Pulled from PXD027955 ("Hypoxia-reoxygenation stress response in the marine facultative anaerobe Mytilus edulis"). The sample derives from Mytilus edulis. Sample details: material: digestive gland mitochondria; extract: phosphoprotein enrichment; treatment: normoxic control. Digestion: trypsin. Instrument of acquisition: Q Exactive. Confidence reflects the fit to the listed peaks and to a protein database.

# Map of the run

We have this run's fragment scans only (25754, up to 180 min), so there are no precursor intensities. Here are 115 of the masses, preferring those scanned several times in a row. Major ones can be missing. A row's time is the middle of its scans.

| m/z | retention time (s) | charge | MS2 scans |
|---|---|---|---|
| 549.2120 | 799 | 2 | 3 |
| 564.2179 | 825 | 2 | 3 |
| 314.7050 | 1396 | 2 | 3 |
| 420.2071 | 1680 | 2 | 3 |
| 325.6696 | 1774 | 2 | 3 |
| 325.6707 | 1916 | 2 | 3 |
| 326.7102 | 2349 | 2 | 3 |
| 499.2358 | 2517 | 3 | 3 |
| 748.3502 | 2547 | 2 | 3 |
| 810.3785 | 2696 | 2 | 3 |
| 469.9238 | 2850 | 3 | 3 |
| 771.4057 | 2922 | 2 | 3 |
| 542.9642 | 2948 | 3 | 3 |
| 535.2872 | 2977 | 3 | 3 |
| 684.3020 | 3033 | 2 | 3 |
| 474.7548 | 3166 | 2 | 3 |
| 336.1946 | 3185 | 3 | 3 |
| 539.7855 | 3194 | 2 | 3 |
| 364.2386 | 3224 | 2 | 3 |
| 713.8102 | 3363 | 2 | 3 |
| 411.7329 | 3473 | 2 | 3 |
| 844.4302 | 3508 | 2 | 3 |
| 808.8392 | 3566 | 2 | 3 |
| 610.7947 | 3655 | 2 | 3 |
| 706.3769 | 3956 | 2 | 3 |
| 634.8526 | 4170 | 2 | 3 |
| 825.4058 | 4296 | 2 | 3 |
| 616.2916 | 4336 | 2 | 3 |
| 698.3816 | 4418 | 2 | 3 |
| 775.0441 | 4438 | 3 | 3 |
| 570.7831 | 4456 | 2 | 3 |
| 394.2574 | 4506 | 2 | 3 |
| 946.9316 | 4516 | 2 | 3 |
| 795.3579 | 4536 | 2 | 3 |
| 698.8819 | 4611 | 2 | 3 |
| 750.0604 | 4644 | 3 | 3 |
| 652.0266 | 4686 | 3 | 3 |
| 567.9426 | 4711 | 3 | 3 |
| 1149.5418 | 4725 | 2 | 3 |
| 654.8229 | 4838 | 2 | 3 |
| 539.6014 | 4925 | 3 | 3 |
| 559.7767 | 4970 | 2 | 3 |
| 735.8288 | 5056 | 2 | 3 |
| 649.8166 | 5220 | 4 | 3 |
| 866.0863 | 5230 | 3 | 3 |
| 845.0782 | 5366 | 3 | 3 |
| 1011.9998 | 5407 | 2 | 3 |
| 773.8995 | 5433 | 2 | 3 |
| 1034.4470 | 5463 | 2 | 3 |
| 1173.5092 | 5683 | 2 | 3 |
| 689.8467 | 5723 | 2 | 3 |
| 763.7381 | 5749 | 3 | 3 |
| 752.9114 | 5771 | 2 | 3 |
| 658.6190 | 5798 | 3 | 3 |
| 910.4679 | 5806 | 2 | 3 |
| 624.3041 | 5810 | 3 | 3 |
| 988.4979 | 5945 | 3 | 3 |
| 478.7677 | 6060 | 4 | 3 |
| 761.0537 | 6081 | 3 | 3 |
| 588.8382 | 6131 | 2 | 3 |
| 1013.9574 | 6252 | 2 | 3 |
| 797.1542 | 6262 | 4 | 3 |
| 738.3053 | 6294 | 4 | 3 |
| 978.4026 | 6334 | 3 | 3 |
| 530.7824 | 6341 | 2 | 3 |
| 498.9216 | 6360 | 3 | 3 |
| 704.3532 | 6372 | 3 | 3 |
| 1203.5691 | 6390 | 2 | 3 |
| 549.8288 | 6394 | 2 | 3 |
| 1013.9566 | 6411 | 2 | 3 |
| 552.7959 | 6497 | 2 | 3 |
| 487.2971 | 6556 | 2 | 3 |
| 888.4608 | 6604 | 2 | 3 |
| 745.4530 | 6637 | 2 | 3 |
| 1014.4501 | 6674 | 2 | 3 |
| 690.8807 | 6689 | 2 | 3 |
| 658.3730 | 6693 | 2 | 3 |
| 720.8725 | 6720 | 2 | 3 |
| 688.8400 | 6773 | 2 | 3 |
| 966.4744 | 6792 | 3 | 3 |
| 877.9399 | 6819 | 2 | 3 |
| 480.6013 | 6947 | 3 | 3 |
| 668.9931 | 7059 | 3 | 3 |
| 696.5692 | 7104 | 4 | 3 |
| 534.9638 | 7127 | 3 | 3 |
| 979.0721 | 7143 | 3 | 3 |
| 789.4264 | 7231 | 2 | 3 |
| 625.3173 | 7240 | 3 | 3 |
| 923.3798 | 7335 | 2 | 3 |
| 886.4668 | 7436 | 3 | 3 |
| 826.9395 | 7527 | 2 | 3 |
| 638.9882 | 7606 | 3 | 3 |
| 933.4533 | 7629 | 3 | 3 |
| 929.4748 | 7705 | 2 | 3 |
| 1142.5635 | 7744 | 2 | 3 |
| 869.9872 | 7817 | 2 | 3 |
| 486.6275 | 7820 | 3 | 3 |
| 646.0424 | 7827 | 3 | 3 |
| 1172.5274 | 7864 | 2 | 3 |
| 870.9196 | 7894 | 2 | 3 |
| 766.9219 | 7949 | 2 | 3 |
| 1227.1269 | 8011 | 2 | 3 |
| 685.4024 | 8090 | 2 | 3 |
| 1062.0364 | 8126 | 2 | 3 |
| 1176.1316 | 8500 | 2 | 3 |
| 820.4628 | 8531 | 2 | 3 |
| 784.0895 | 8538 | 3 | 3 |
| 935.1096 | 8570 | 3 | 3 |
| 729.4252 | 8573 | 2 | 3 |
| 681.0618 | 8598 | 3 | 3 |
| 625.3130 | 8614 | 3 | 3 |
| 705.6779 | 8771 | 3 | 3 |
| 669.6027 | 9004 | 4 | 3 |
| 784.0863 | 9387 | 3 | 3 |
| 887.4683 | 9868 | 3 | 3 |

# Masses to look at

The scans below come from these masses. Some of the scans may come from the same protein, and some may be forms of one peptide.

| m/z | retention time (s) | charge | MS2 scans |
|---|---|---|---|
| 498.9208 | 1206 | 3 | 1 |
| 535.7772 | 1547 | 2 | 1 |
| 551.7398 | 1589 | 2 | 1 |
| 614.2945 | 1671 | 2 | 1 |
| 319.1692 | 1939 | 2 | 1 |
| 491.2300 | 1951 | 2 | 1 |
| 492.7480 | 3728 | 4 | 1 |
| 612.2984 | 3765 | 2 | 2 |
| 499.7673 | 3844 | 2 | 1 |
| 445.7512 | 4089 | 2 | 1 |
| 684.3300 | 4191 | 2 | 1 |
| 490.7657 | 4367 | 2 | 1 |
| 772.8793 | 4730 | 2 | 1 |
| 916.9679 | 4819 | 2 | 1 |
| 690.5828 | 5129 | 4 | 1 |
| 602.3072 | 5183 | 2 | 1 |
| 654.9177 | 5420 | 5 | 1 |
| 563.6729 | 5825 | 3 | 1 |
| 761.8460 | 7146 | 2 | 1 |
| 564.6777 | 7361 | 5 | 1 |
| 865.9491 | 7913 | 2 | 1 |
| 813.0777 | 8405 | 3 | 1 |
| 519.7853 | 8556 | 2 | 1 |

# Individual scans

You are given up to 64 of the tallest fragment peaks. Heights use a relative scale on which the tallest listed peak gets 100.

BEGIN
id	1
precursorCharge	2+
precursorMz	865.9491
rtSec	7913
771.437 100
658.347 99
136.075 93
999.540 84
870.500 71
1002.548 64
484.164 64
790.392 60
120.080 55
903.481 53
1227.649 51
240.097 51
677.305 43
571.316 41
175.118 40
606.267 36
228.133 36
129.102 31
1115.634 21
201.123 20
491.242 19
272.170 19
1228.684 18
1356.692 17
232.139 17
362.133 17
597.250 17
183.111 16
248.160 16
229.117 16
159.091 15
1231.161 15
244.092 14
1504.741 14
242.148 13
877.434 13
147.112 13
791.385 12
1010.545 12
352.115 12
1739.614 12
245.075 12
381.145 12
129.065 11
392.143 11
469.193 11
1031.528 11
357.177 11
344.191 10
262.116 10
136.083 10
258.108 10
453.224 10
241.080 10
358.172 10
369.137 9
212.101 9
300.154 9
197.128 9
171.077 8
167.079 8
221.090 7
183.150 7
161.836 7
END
Fragment matches:
- y_1, 175.118
- y_2, 232.139
- y_5, 571.316
- y_6, 658.347
- y_7, 771.437
- y_8, 870.500
- y_9, 999.540
- y_11, 1227.649
- y_12, 1356.692
- b_2, 228.133
- b_3-17, 358.172
- int. IEG, 300.154
- int. FED, 392.143
- imm F, 120.080
Suggested sequence: INFEDLEVISPIEGR (prob. 99%)
Protein: SLC25A12_13 (MEDL_17597, A0A8S3R2V2)
Further peaks fit a co-eluting peptide: EQEDLLVLLADQDTK/2 at m/z 865.45, with y_1 147.112, y_2 248.160, b_2 258.108, y_4 491.242, y_5 606.267, y_6 677.305, y_7 790.392

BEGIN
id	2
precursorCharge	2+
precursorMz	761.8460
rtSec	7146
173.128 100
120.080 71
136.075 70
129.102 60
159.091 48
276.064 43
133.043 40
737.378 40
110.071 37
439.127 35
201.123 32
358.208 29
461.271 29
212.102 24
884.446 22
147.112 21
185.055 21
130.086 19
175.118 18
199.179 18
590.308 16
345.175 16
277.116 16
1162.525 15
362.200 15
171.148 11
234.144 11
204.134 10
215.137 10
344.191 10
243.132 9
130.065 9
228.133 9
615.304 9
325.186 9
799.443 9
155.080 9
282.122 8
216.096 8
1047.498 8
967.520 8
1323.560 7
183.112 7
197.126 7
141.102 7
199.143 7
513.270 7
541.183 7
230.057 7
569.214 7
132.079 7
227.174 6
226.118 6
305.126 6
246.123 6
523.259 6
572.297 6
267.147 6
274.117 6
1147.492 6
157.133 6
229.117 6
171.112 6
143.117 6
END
Fragment matches:
- y_1, 147.112
- y_2, 234.144
- y_3, 362.200
- y_4, 461.271
- y_5, 590.308
- y_6, 737.378
- y_7, 884.446
- y_8, 1047.498
- y_9, 1162.525
- b_2, 201.123
- y_1-18, 129.102
- y_1-17, 130.086
- y_3-18, 344.191
- y_3-17, 345.175
- y_5-18, 572.297
- b_2-18, 183.112
- a_2, 173.128
- int. QS, 216.096
- int. VQ, 228.133
- int. EV, 229.117
- int. C[+57.0215]D, 276.064
- int. FE, 277.116
- int. C[+57.0215]DY, 439.127
- imm F, 120.080
- imm C(cam), 133.043
- imm Y, 136.075
Suggested sequence: SIC[+57.0215]DYFFEVQSK (prob. 99%)
Protein: AP3M (MEDL_20030, A0A8S3RFB1)

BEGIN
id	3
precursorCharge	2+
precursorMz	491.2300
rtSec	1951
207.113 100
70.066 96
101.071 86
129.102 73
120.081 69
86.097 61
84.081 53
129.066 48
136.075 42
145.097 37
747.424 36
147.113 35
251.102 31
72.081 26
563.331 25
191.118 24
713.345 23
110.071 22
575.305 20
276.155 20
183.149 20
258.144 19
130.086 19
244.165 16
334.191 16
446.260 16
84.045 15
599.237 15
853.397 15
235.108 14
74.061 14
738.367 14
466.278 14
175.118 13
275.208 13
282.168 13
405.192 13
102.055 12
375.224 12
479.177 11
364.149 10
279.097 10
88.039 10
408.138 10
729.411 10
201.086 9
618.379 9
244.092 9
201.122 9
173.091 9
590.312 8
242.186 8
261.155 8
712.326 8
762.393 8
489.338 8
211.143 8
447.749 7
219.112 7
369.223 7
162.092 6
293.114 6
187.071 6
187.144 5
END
Fragment matches:
- y_1, 147.113
- y_2, 276.155
- y_3, 375.224
- y_4, 446.260
- y_5, 575.305
- y_6, 738.367
- y_7, 853.397
- b_2, 129.066
- b_3, 244.092
- y_1-18, 129.102
- y_1-17, 130.086
- y_2-18, 258.144
- a_2, 101.071
- int. DYE, 408.138
- int. ADYE, 479.177
- imm V, 72.081
- imm E-18, 84.045
- imm K-17, 84.081
- imm D, 88.039
- imm E, 102.055
- imm Y, 136.075
Suggested sequence: GADYEAVEK (prob. 99%)
Protein: TRPA1 (MEDL_34026, A0A8S3SII9)
Further peaks fit a co-eluting peptide: SFEETLKK/2 at m/z 491.27, with b_2 235.108, y_2 275.208, b_3 364.149, y_4 489.338, y_5 618.379, y_6 747.424

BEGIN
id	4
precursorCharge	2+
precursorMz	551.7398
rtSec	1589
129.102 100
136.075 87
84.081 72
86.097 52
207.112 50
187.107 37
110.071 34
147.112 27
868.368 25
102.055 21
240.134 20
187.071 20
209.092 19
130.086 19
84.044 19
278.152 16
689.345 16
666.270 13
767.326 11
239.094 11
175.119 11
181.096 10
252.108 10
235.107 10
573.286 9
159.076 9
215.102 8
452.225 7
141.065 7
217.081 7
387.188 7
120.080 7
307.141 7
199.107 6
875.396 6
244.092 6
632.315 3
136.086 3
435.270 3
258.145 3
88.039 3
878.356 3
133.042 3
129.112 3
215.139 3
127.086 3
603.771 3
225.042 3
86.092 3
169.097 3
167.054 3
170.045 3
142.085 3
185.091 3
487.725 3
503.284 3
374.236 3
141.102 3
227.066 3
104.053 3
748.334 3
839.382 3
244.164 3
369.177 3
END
Fragment matches:
- y_1, 147.112
- y_2, 278.152
- y_6, 666.270
- y_7, 767.326
- y_8, 868.368
- b_2, 235.107
- y_1-18, 129.102
- y_1-17, 130.086
- a_2, 207.112
- imm E-18, 84.044
- imm K-17, 84.081
- imm D, 88.039
- imm E, 102.055
- imm M, 104.053
- imm Y, 136.075
Suggested sequence: AYTTDSGEMK (prob. 98%)
Protein: TRPA1 (MEDL_34026, A0A8S3SII9)

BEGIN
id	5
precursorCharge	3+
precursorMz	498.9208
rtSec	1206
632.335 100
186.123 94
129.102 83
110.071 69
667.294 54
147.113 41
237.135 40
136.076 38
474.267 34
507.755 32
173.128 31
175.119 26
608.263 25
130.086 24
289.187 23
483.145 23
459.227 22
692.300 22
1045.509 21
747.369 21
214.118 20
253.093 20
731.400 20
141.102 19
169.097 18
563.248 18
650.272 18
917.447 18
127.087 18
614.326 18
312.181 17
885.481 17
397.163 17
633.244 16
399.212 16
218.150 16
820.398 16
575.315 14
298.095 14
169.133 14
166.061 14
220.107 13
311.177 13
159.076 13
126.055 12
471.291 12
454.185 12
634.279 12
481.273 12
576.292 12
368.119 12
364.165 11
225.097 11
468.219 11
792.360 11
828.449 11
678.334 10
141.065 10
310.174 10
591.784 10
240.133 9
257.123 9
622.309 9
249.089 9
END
Fragment matches:
- y_1, 147.113
- y_2, 218.150
- y_3, 289.187
- y_5, 474.267
- y_6, 575.315
- y_7, 632.335
- y_8, 731.400
- y_9, 828.449
- y_10, 885.481
- y_11, 1045.509
- y_12^2, 591.784
- b_2, 214.118
- b_6, 667.294
- y_1-18, 129.102
- y_1-17, 130.086
- y_7-18, 614.326
- b_6-17, 650.272
- a_2, 186.123
- int. GT-18, 141.065
- int. GT, 159.076
- int. VH, 237.135
- int. GQA, 257.123
- int. HC[+57.0215], 298.095
- int. VHC[+57.0215], 397.163
- int. VHC[+57.0215]G, 454.185
- imm H, 110.071
Suggested sequence: NVVHC[+57.0215]GPVGTGQAAK (prob. 99%)
Protein: 3-hydroxyisobutyrate dehydrogenase (MEDL_69258, A0A8S3VNM0)

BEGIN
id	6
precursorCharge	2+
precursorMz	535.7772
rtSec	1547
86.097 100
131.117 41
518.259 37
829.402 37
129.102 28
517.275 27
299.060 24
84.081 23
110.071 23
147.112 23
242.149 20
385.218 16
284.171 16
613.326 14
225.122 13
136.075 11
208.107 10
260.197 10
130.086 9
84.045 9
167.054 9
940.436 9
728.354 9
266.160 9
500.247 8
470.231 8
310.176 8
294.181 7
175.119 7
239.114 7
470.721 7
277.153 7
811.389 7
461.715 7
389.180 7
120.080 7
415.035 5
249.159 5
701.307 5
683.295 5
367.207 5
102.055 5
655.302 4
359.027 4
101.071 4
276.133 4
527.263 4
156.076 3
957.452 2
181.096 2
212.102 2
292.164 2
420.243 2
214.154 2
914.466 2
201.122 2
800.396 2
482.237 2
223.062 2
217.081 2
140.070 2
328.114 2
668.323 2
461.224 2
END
Fragment matches:
- y_1, 147.112
- y_2, 284.171
- y_3, 385.218
- y_4, 500.247
- y_5, 613.326
- y_6, 728.354
- y_7, 829.402
- y_8, 957.452
- b_2, 242.149
- y_1-18, 129.102
- y_1-17, 130.086
- y_2-18, 266.160
- y_3-18, 367.207
- y_4-18, 482.237
- y_7-18, 811.389
- y_8-17, 940.436
- y_8-18^2, 470.231
- y_8-17^2, 470.721
- b_2-17, 225.122
- b_6-18, 668.323
- a_2, 214.154
- parent-17^2, 527.263
- int. TD, 217.081
- int. TH, 239.114
- imm Q-17, 84.045
- imm K-17, 84.081
- imm L/I, 86.097
- imm Q, 101.071
- imm H, 110.071
Suggested sequence: LQTDLDTHK (prob. 99%)
Protein: UspA domain-containing protein (MEDL_8116, A0A8S3QCV8)

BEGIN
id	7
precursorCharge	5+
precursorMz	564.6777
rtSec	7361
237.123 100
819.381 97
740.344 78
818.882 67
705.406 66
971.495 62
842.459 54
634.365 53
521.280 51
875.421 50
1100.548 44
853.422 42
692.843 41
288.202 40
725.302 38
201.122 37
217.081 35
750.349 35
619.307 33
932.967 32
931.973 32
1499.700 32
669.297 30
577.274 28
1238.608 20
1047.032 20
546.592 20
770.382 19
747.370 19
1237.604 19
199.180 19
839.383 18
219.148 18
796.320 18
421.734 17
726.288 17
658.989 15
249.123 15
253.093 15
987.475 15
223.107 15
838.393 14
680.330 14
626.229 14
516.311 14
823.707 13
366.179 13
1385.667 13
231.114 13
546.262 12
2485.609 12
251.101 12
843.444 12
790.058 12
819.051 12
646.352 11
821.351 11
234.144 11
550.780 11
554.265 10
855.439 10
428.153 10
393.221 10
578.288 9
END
Fragment matches:
- y_3, 393.221
- y_4, 521.280
- y_5, 634.365
- y_6, 705.406
- y_7, 842.459
- y_7^2, 421.734
- y_8, 971.495
- y_9, 1100.548
- y_9^2, 550.780
- y_10, 1237.604
- y_10^2, 619.307
- y_11^2, 692.843
- y_12, 1499.700
- y_12^2, 750.349
- y_13^2, 818.882
- y_13^3, 546.262
- y_14^2, 875.421
- y_15^2, 931.973
- y_19^3, 790.058
- y_20^3, 819.051
- b_2, 201.122
- y_16-17^2, 987.475
- int. SE, 217.081
- int. YS-28, 223.107
- int. FT-18, 231.114
- int. FT, 249.123
- int. YS, 251.101
- int. HD, 253.093
- int. IHD, 366.179
- y_13^3 isotope, 546.592
- y_20^3 isotope, 819.381
- y_10 isotope, 1238.608
Suggested sequence: VTYSEFTQLIHDFHEEHALQAFR as its M+1 isotope (prob. 98%)
Protein: SLC25A12_13 (MEDL_17597, A0A8S3R2V2)

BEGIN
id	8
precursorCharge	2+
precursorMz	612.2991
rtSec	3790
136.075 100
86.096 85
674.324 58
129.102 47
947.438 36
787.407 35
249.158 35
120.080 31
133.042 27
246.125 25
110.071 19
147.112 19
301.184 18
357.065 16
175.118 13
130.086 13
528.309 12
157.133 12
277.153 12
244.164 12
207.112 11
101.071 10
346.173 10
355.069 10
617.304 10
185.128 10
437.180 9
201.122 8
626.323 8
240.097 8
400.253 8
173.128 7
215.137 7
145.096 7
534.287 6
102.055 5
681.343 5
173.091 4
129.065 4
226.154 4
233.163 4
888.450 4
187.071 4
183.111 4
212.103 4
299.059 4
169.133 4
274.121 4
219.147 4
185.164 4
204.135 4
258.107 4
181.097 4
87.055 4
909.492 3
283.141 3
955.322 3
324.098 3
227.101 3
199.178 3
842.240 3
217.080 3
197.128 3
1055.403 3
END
Fragment matches:
- y_1, 147.112
- y_2, 244.164
- y_3, 301.184
- y_4, 400.253
- y_6, 617.304
- y_7, 674.324
- y_8, 787.407
- y_9, 947.438
- b_2, 277.153
- b_3, 437.180
- y_1-18, 129.102
- y_1-17, 130.086
- y_2-18, 226.154
- a_2, 249.158
- int. C[+57.0215]I-28, 246.125
- int. C[+57.0215]I, 274.121
- int. YC[+57.0215], 324.098
- imm L/I, 86.096
- imm C(cam), 133.042
- imm Y, 136.075
Suggested sequence: LYC[+57.0215]IGGC[+57.0215]VGPK (prob. 99%)
Protein: IVNS1ABP (MEDL_54061, A0A8S3UHG1)

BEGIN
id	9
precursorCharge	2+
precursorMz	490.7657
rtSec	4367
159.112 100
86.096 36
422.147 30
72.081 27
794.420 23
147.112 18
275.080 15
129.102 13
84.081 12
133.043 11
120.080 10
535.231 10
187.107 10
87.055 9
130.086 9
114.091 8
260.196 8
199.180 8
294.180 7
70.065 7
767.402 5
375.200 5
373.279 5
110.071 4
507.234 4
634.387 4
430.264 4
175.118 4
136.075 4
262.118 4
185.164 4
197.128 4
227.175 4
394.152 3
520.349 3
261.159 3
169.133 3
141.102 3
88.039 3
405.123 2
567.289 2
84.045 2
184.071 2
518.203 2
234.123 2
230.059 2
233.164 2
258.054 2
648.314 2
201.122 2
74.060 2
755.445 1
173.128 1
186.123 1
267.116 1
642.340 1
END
Fragment matches:
- y_1, 147.112
- y_2, 260.196
- y_3, 373.279
- y_4, 520.349
- y_5, 634.387
- y_6, 794.420
- b_2, 187.107
- y_1-18, 129.102
- y_1-17, 130.086
- a_2, 159.112
- int. LI-28, 199.180
- int. LI, 227.175
- int. FL-28, 233.164
- int. NF-28, 234.123
- int. FL, 261.159
- int. NF, 262.118
- int. C[+57.0215]N, 275.080
- int. NFL, 375.200
- int. C[+57.0215]NF, 422.147
- int. C[+57.0215]NFL, 535.231
- imm V, 72.081
- imm K-17, 84.081
- imm L/I, 86.096
- imm N, 87.055
- imm F, 120.080
- imm C(cam), 133.043
Suggested sequence: SVC[+57.0215]NFLIK (prob. 99%)
Protein: TRPA1 (MEDL_34026, A0A8S3SII9)

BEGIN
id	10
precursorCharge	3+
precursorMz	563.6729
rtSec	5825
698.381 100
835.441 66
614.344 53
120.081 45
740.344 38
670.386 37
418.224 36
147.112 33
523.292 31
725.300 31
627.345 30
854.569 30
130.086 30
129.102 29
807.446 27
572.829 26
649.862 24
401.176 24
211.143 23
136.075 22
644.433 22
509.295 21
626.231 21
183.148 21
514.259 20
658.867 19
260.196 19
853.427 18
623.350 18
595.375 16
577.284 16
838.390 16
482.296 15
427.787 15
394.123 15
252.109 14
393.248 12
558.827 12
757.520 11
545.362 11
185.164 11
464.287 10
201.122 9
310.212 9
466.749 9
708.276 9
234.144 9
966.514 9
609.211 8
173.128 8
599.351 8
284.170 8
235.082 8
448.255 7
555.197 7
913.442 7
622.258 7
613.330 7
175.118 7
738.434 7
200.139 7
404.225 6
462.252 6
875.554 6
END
Fragment matches:
- y_1, 147.112
- y_2, 260.196
- y_5, 545.362
- y_6, 644.433
- y_7, 757.520
- y_8, 854.569
- y_8^2, 427.787
- b_3, 401.176
- b_4, 514.259
- b_5, 627.345
- b_6, 698.381
- b_7, 835.441
- b_7^2, 418.224
- b_8^2, 466.749
- b_9^2, 523.292
- b_10^2, 572.829
- b_11^2, 623.350
- b_12^2, 658.867
- y_1-18, 129.102
- y_1-17, 130.086
- b_11-18^2, 614.344
- b_12-18^2, 649.862
- a_5, 599.351
- a_6, 670.386
- a_7, 807.446
- int. VT-28, 173.128
- int. PL-28, 183.148
- int. VT, 201.122
- int. PL, 211.143
- int. PLV, 310.212
- int. PLVTA, 482.296
Suggested sequence: REDLLAHPLVTALLK (prob. 99%)
Protein: TRPA1 (MEDL_34026, A0A8S3SII9)
Further peaks fit a co-eluting peptide: DNGMHAVIIYDDLSK/3 at m/z 564.27, with y_2 234.144, y_4 462.252, b_5 555.197, y_5 577.284, b_6 626.231, b_7 725.300, y_6 740.344, b_8 838.390, y_7 853.427, y_8 966.514

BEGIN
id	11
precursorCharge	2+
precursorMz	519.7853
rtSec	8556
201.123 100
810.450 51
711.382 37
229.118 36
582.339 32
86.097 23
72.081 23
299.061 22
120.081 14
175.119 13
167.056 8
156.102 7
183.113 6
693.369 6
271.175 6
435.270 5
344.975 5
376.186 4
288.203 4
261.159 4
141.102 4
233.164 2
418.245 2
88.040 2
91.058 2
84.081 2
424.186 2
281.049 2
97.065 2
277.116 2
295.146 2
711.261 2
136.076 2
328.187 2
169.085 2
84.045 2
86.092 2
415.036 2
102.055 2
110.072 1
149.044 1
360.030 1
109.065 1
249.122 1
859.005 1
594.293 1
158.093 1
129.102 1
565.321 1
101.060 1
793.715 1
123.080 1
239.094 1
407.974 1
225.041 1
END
Fragment matches:
- y_1, 175.119
- y_2, 288.203
- y_3, 435.270
- y_4, 582.339
- y_5, 711.382
- y_6, 810.450
- b_2, 229.118
- b_3, 328.187
- y_1-17, 158.093
- y_2-17, 271.175
- y_3-17, 418.245
- y_5-18, 693.369
- a_1, 88.040
- a_2, 201.123
- int. FL-28, 233.164
- int. EF-28, 249.122
- int. FL, 261.159
- int. EF, 277.116
- int. FF, 295.146
- int. VEF, 376.186
- int. EFF, 424.186
- imm V, 72.081
- imm E-18, 84.045
- imm L/I, 86.097
- imm E, 102.055
- imm F, 120.081
Suggested sequence: DIVEFFLR (prob. 99%)
Protein: TRPA1 (MEDL_34026, A0A8S3SII9)

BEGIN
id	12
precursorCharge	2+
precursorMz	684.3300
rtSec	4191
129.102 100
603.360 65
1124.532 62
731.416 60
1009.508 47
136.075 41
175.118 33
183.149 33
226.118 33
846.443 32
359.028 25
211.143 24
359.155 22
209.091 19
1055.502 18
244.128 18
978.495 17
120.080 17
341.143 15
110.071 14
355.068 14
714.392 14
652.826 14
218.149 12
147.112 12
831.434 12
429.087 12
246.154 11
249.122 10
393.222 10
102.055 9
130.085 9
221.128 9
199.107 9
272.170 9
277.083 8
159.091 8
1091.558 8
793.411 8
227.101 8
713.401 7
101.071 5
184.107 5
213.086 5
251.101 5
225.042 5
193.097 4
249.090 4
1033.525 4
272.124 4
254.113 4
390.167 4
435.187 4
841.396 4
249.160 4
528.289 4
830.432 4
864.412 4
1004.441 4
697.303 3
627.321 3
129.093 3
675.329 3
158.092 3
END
Fragment matches:
- y_1, 175.118
- y_2, 246.154
- y_3, 393.222
- y_5, 603.360
- y_6, 731.416
- y_7, 846.443
- y_8, 1009.508
- y_9, 1124.532
- b_2, 244.128
- b_3, 359.155
- y_1-17, 158.092
- y_6-17, 714.392
- b_2-18, 226.118
- b_2-17, 227.101
- b_3-18, 341.143
- parent-18^2, 675.329
- int. PL-28, 183.149
- int. PL, 211.143
- imm Q, 101.071
- imm F, 120.080
- imm Y, 136.075
Suggested sequence: DKDYDQPLFAR (prob. 99%)
Protein: TRPA1 (MEDL_34026, A0A8S3SII9)

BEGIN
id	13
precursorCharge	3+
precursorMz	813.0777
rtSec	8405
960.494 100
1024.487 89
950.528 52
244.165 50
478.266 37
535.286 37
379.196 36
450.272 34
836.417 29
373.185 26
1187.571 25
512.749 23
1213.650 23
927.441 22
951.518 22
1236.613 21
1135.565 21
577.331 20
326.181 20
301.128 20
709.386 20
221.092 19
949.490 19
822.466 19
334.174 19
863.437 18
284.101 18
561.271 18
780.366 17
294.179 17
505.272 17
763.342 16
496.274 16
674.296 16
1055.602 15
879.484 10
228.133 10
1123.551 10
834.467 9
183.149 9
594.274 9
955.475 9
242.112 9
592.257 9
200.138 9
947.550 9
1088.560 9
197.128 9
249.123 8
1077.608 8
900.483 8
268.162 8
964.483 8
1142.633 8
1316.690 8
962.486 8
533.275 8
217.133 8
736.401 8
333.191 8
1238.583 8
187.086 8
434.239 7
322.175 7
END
Fragment matches:
- y_2, 333.191
- y_3, 434.239
- y_4, 505.272
- y_6, 780.366
- y_7, 927.441
- y_8, 1024.487
- y_8^2, 512.749
- y_9^2, 594.274
- b_5, 496.274
- b_8, 709.386
- b_9, 822.466
- b_10, 879.484
- b_11, 950.528
- y_6-17, 763.342
- y_7-64, 863.437
- y_8-64, 960.494
- y_9-64, 1123.551
- b_3-18, 322.175
- b_4-18, 379.196
- b_5-18, 478.266
- b_6-18, 577.331
- int. GGI, 228.133
- int. PLG, 268.162
- int. PFQ, 373.185
Suggested sequence: EPLGVVGGIGAWNYPFQM[+15.9949]ATWK (prob. 90%)
Protein: ALDH9A1 (MEDL_46550, A0A8S3TVT1)

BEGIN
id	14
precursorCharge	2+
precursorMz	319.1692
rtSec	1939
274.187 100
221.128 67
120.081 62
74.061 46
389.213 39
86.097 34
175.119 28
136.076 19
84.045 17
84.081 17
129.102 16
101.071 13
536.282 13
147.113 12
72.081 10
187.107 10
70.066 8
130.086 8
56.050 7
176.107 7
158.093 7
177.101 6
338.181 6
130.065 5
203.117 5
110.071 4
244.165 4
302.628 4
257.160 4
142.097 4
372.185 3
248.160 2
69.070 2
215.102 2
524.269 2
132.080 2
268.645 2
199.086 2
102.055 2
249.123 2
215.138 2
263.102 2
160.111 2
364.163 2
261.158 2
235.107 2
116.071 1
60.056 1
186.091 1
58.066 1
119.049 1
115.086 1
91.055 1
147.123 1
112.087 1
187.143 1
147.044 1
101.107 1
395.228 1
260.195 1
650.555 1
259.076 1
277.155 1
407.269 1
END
Fragment matches: -
Suggested sequence: no confident match

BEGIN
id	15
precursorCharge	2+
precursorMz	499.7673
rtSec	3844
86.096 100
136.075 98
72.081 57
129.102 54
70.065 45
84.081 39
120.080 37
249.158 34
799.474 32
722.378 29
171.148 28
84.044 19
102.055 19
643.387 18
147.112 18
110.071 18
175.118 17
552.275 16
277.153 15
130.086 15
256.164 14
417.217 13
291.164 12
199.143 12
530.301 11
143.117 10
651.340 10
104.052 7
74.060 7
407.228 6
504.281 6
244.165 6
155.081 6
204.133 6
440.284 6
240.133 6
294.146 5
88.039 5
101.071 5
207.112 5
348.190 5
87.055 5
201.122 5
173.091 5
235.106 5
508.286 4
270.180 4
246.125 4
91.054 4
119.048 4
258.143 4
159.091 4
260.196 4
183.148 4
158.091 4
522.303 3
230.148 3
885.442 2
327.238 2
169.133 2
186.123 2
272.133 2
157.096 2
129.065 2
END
Fragment matches:
- y_1, 147.112
- y_2, 204.133
- y_3, 291.164
- y_6, 552.275
- y_7, 651.340
- y_8, 722.378
- y_9, 885.442
- b_2, 277.153
- b_3, 348.190
- b_5, 504.281
- y_1-18, 129.102
- y_1-17, 130.086
- y_2-18, 186.123
- a_2, 249.158
- int. VG, 157.096
- int. YA-28, 207.112
- int. YA, 235.106
- imm V, 72.081
- imm K-17, 84.081
- imm L/I, 86.096
- imm F, 120.080
- imm Y, 136.075
Suggested sequence: LYAVGGFSGK (prob. 99%)
Protein: IVNS1ABP (MEDL_54061, A0A8S3UHG1)

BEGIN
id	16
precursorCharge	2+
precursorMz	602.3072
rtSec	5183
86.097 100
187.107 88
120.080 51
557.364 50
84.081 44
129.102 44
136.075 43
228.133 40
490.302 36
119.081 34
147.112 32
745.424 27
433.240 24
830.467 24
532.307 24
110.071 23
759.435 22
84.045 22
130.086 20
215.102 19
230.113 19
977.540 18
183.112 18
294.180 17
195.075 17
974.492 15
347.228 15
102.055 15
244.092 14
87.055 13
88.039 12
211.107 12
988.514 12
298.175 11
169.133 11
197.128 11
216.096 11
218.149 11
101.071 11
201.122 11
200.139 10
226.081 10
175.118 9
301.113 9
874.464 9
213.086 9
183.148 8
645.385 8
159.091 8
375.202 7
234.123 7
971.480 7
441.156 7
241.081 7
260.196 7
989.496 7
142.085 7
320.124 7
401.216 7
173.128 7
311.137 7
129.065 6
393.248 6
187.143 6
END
Fragment matches:
- y_1, 147.112
- y_2, 294.180
- y_3, 393.248
- y_4, 490.302
- y_8, 974.492
- b_2, 230.113
- y_1-18, 129.102
- y_1-17, 130.086
- b_2-17, 213.086
- imm Q-17, 84.045
- imm K-17, 84.081
- imm Q, 101.071
- imm F, 120.080
- imm Y, 136.075
Suggested sequence: TQSSYFPVFK (prob. 90%); alternatively DVNEGMPLSLK as its M+1 isotope (prob. 5%)
More than one peptide fits the precursor and some of the fragments.
Protein: DNAH (MEDL_9950, A0A8S3QFK4)
Further peaks fit a co-eluting peptide: LNFANIVSQAK/2 at m/z 602.84, with y_2 218.149, b_2 228.133, b_3 375.202, y_4 433.240, y_5 532.307, y_7 759.435, y_8 830.467, y_9 977.540

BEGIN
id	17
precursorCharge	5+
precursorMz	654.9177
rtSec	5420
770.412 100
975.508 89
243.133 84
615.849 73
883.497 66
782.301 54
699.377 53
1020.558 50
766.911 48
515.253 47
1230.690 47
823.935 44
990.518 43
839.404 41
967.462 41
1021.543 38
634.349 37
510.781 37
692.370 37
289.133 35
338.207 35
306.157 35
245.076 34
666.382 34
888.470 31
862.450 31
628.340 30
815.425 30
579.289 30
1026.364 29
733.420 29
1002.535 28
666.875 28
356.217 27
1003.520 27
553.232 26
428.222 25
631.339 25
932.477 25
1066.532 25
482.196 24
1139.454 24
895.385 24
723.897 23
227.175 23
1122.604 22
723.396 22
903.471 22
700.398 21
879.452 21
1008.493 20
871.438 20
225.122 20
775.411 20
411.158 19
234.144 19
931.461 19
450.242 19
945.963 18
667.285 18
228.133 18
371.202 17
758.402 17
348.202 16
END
Fragment matches:
- y_2, 234.144
- y_3, 371.202
- y_4, 428.222
- y_5, 515.253
- y_6, 628.340
- y_7, 699.377
- y_8, 770.412
- y_9, 883.497
- y_10, 1020.558
- y_10^2, 510.781
- y_12, 1230.690
- y_12^2, 615.849
- y_14^2, 723.396
- y_15^2, 766.911
- y_16^2, 823.935
- y_18^2, 945.963
- b_2, 243.133
- b_3, 356.217
- b_8, 879.452
- y_6-17^2, 306.157
- y_10-18, 1002.535
- y_15-17^2, 758.402
- y_16-17^2, 815.425
- b_2-18, 225.122
- b_3-18, 338.207
- b_9-18, 932.477
- b_10-18, 1003.520
- int. LL, 227.175
- int. DE, 245.076
- int. PLH, 348.202
- int. ADHS, 411.158
- y_14^2 isotope, 723.897
Suggested sequence: ELLIADHSAANDEDENSNTPLHLAALSGHSK as its M+1 isotope (prob. 80%); alternatively ELLIADHSAAN[+0.9840]DEDENSNTPLHLAALSGHSK (prob. 15%)
A deamidated peptide is hard to tell from a heavier isotope of the unmodified one.
Protein: TRPA1 (MEDL_34026, A0A8S3SII9)

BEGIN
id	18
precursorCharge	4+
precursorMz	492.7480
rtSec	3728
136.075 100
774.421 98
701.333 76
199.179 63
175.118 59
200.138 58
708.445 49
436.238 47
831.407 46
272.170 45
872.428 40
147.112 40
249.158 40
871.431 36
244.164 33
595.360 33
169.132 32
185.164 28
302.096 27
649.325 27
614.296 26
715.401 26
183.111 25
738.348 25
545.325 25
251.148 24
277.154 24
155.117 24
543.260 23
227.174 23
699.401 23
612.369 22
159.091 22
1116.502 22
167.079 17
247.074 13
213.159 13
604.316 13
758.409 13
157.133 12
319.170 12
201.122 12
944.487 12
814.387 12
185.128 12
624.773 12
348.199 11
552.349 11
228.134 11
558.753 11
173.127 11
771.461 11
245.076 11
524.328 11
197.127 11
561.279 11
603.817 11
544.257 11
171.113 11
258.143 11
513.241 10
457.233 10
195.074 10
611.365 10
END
Fragment matches:
- y_1, 147.112
- y_4, 561.279
- y_7, 831.407
- y_8, 944.487
- b_2, 228.134
- b_11^2, 604.316
- y_4-17, 544.257
- y_7-17, 814.387
- a_2, 200.138
- imm Y, 136.075
Suggested sequence: NIEM[+15.9949]ATPLHIAAQYNHK as its M+1 isotope (prob. 35%); alternatively N[+0.9840]IEM[+15.9949]ATPLHIAAQYNHK (prob. 10%); alternatively something else (prob. 55%)
A deamidated peptide is hard to tell from a heavier isotope of the unmodified one.
Protein: TRPA1 (MEDL_34026, A0A8S3SII9), if the peptide is right

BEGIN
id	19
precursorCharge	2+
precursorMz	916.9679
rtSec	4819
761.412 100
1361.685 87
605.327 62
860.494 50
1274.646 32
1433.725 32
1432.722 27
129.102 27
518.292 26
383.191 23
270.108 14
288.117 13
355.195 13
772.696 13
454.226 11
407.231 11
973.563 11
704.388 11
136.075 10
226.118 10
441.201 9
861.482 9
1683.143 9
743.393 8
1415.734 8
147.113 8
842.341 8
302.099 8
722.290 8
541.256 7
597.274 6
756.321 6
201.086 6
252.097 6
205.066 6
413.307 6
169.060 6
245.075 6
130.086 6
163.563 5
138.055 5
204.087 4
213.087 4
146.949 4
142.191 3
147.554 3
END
Fragment matches:
- y_1, 147.113
- y_5, 518.292
- y_6, 605.327
- y_7, 704.388
- y_8, 761.412
- y_10, 973.563
- y_13, 1274.646
- y_14, 1361.685
- y_15, 1432.722
- b_3, 288.117
- y_1-18, 129.102
- y_1-17, 130.086
- y_8-18, 743.393
- b_2-18, 169.060
- b_3-18, 270.108
- b_4-18, 383.191
- b_5-18, 454.226
- b_6-18, 541.256
- b_9-18, 842.341
- int. DE, 245.075
- int. GDE, 302.099
- y_15 isotope, 1433.725
Suggested sequence: EGTLASGDELVGVSGQSVK (prob. 99%)
Protein: PRKCA-binding protein (MEDL_6599, A0A8S3Q4N6)

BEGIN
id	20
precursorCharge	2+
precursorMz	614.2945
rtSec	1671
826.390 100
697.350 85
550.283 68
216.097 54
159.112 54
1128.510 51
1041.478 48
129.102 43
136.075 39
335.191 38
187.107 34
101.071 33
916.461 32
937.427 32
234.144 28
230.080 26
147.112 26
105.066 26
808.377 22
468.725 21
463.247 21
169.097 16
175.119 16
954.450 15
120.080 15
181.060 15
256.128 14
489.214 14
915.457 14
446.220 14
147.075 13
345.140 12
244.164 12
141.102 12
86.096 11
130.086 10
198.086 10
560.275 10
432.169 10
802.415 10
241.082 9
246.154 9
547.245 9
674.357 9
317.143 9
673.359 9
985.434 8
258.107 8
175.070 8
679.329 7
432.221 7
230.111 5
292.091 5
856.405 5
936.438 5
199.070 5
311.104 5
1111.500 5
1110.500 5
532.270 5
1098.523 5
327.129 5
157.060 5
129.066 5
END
Fragment matches:
- y_1, 147.112
- y_2, 234.144
- y_3, 335.191
- y_4, 463.247
- y_5, 550.283
- y_6, 697.350
- y_7, 826.390
- y_8, 954.450
- y_9, 1041.478
- y_10, 1128.510
- b_2, 187.107
- y_1-18, 129.102
- y_1-17, 130.086
- y_4-17, 446.220
- y_5-18, 532.270
- y_7-18, 808.377
- y_8-18, 936.438
- y_8-17, 937.427
- y_8-18^2, 468.725
- y_10-18, 1110.500
- b_2-18, 169.097
- b_3-18, 256.128
- a_2, 159.112
- int. SS-28, 147.075
- int. SS-18, 157.060
- int. SS, 175.070
- int. SQ-18, 198.086
- int. SQ, 216.097
- int. QT, 230.111
- int. QE, 258.107
- int. SQT, 317.143
- int. SQE-18, 327.129
- int. SQE, 345.140
- int. SSQE, 432.169
- imm Q, 101.071
- imm F, 120.080
- y_10-18 isotope, 1111.500
Suggested sequence: VSSQEFSQTSK (prob. 99%)
Protein: EF-hand domain-containing protein (MEDL_43523, A0A8S3TB68)

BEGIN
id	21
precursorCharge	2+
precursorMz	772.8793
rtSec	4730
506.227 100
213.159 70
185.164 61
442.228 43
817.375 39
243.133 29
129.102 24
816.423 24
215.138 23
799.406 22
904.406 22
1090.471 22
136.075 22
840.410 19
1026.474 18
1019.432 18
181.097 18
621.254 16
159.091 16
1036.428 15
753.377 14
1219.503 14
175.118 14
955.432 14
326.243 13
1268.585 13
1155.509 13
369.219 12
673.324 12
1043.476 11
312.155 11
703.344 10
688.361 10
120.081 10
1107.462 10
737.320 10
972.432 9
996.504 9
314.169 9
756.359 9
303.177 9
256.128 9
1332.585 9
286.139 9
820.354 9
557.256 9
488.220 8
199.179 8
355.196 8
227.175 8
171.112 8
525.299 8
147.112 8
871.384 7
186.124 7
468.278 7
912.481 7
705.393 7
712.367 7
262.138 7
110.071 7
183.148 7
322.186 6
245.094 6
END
Fragment matches:
- y_1, 147.112
- y_2, 262.138
- y_4, 506.227
- y_5, 621.254
- y_7, 817.375
- y_8, 904.406
- y_9, 1019.432
- y_10, 1090.471
- y_11, 1219.503
- y_12, 1332.585
- b_2, 213.159
- b_3, 326.243
- y_1-18, 129.102
- y_4-64, 442.228
- y_4-18, 488.220
- y_5-64, 557.256
- y_7-64, 753.377
- y_8-64, 840.410
- y_9-64, 955.432
- y_10-64, 1026.474
- y_11-64, 1155.509
- a_2, 185.164
- int. PVD, 312.155
- int. LEA, 314.169
Suggested sequence: VLLEADSPVDPM[+15.9949]DK (prob. 99%)
Protein: TRPA1 (MEDL_34026, A0A8S3SII9)

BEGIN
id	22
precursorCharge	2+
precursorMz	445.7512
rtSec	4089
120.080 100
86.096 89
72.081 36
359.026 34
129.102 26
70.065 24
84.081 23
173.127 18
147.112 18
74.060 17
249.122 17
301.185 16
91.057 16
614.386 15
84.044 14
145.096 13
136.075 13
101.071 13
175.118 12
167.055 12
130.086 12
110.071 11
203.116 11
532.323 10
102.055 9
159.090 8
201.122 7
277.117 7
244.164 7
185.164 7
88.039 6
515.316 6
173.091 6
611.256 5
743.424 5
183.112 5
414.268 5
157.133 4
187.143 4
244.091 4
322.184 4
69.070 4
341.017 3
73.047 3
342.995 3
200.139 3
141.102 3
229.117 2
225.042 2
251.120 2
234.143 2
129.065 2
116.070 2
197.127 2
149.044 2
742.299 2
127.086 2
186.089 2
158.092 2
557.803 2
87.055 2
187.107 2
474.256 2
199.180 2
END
Fragment matches:
- y_1, 147.112
- y_2, 244.164
- y_3, 301.185
- y_4, 414.268
- y_5, 515.316
- y_6, 614.386
- y_7, 743.424
- b_2, 277.117
- y_1-18, 129.102
- y_1-17, 130.086
- a_2, 249.122
- int. VT-28, 173.127
- int. VT-18, 183.112
- int. VT, 201.122
- int. EV, 229.117
- imm P, 70.065
- imm V, 72.081
- imm T, 74.060
- imm E-18, 84.044
- imm K-17, 84.081
- imm L/I, 86.096
- imm E, 102.055
- imm F, 120.080
Suggested sequence: FEVTIGPK (prob. 99%)
Protein: AP3M (MEDL_20030, A0A8S3RFB1)

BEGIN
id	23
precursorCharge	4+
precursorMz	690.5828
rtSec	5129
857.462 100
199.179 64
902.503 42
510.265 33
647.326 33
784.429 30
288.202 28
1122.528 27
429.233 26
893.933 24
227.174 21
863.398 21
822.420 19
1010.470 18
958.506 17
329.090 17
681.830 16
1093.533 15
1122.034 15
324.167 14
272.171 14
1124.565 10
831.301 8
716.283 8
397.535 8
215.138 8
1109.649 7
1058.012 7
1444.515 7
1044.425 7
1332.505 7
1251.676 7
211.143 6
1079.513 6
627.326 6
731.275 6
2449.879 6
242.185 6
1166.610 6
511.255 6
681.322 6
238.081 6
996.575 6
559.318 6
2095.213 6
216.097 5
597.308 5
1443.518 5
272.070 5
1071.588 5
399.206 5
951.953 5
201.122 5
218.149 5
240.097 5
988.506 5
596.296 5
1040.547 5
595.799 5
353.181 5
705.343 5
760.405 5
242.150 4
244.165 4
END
Fragment matches:
- y_4, 510.265
- y_5, 647.326
- y_5^2, 324.167
- y_6, 760.405
- y_7, 857.462
- y_7^2, 429.233
- y_8, 958.506
- y_9, 1071.588
- y_15^2, 893.933
- y_15^3, 596.296
- y_18^2, 1058.012
- y_19^2, 1093.533
- y_20^2, 1122.034
- b_2, 227.174
- a_2, 199.179
- int. PL, 211.143
- int. LT, 215.138
- y_20^2 isotope, 1122.528
Suggested sequence: LIEC[+57.0215]GANVDARDEEDLTPLHYTAR as its M+1 isotope (prob. 90%)
Protein: TRPA1 (MEDL_34026, A0A8S3SII9)

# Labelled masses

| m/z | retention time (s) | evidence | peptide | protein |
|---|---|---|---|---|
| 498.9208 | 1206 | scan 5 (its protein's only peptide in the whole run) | NVVHC[+57.0215]GPVGTGQAAK | 3-hydroxyisobutyrate dehydrogenase (A0A8S3VNM0) (rests on one peptide) |
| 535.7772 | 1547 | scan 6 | LQTDLDTHK | UspA domain-containing protein (A0A8S3QCV8) |
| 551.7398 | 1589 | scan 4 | AYTTDSGEMK | TRPA1 (A0A8S3SII9) |
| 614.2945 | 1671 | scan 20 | VSSQEFSQTSK | EF-hand domain-containing protein (A0A8S3TB68) |
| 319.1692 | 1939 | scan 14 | no label | - |
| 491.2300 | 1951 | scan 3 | GADYEAVEK | TRPA1 (A0A8S3SII9) |
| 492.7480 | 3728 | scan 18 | NIEM[+15.9949]ATPLHIAAQYNHK as its M+1 isotope (only a guess) | TRPA1 (A0A8S3SII9), if the peptide is right |
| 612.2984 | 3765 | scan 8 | LYC[+57.0215]IGGC[+57.0215]VGPK | IVNS1ABP (A0A8S3UHG1) |
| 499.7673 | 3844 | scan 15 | LYAVGGFSGK | IVNS1ABP (A0A8S3UHG1) |
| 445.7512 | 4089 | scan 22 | FEVTIGPK | AP3M (A0A8S3RFB1) |
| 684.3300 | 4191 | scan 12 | DKDYDQPLFAR | TRPA1 (A0A8S3SII9) |
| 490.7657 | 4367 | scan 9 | SVC[+57.0215]NFLIK | TRPA1 (A0A8S3SII9) |
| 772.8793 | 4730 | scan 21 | VLLEADSPVDPM[+15.9949]DK | TRPA1 (A0A8S3SII9) |
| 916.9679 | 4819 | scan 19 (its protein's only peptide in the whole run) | EGTLASGDELVGVSGQSVK | PRKCA-binding protein (A0A8S3Q4N6) (rests on one peptide) |
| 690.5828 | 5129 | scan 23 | LIEC[+57.0215]GANVDARDEEDLTPLHYTAR as its M+1 isotope | TRPA1 (A0A8S3SII9) |
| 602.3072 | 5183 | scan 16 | TQSSYFPVFK | DNAH (A0A8S3QFK4) |
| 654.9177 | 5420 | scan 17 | ELLIADHSAANDEDENSNTPLHLAALSGHSK as its M+1 isotope (uncertain) | TRPA1 (A0A8S3SII9) |
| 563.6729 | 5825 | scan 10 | REDLLAHPLVTALLK | TRPA1 (A0A8S3SII9) |
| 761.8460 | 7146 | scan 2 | SIC[+57.0215]DYFFEVQSK | AP3M (A0A8S3RFB1) |
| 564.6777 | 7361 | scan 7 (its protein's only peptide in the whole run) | VTYSEFTQLIHDFHEEHALQAFR as its M+1 isotope | SLC25A12_13 (A0A8S3R2V2) (rests on one peptide) |
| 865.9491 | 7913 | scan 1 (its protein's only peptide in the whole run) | INFEDLEVISPIEGR | SLC25A12_13 (A0A8S3R2V2) (rests on one peptide) |
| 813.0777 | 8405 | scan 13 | EPLGVVGGIGAWNYPFQM[+15.9949]ATWK | ALDH9A1 (A0A8S3TVT1) |
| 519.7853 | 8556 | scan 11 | DIVEFFLR | TRPA1 (A0A8S3SII9) |

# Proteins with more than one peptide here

- Scans 1 and 7: 2 peptides of SLC25A12_13 (MEDL_17597, A0A8S3R2V2). These scans cover residues 179-201 and 319-333 of its 701 residues.
- Scans 2 and 22: 2 peptides of AP3M (MEDL_20030, A0A8S3RFB1). These scans cover residues 27-38 and 291-298 of its 418 residues.
- Scans 3, 4, 9, 10, 11, 12, 17, 21 and 23: 9 peptides of TRPA1 (MEDL_34026, A0A8S3SII9). These scans cover residues 188-211, 253-260, 462-469, 505-513, 598-628, 665-678, 833-842, 855-869 and 928-938 of its 1102 residues. Scan 18 may belong here too.
- Scans 8 and 15: 2 peptides of IVNS1ABP (MEDL_54061, A0A8S3UHG1). These scans cover residues 452-462 and 591-600 of its 636 residues.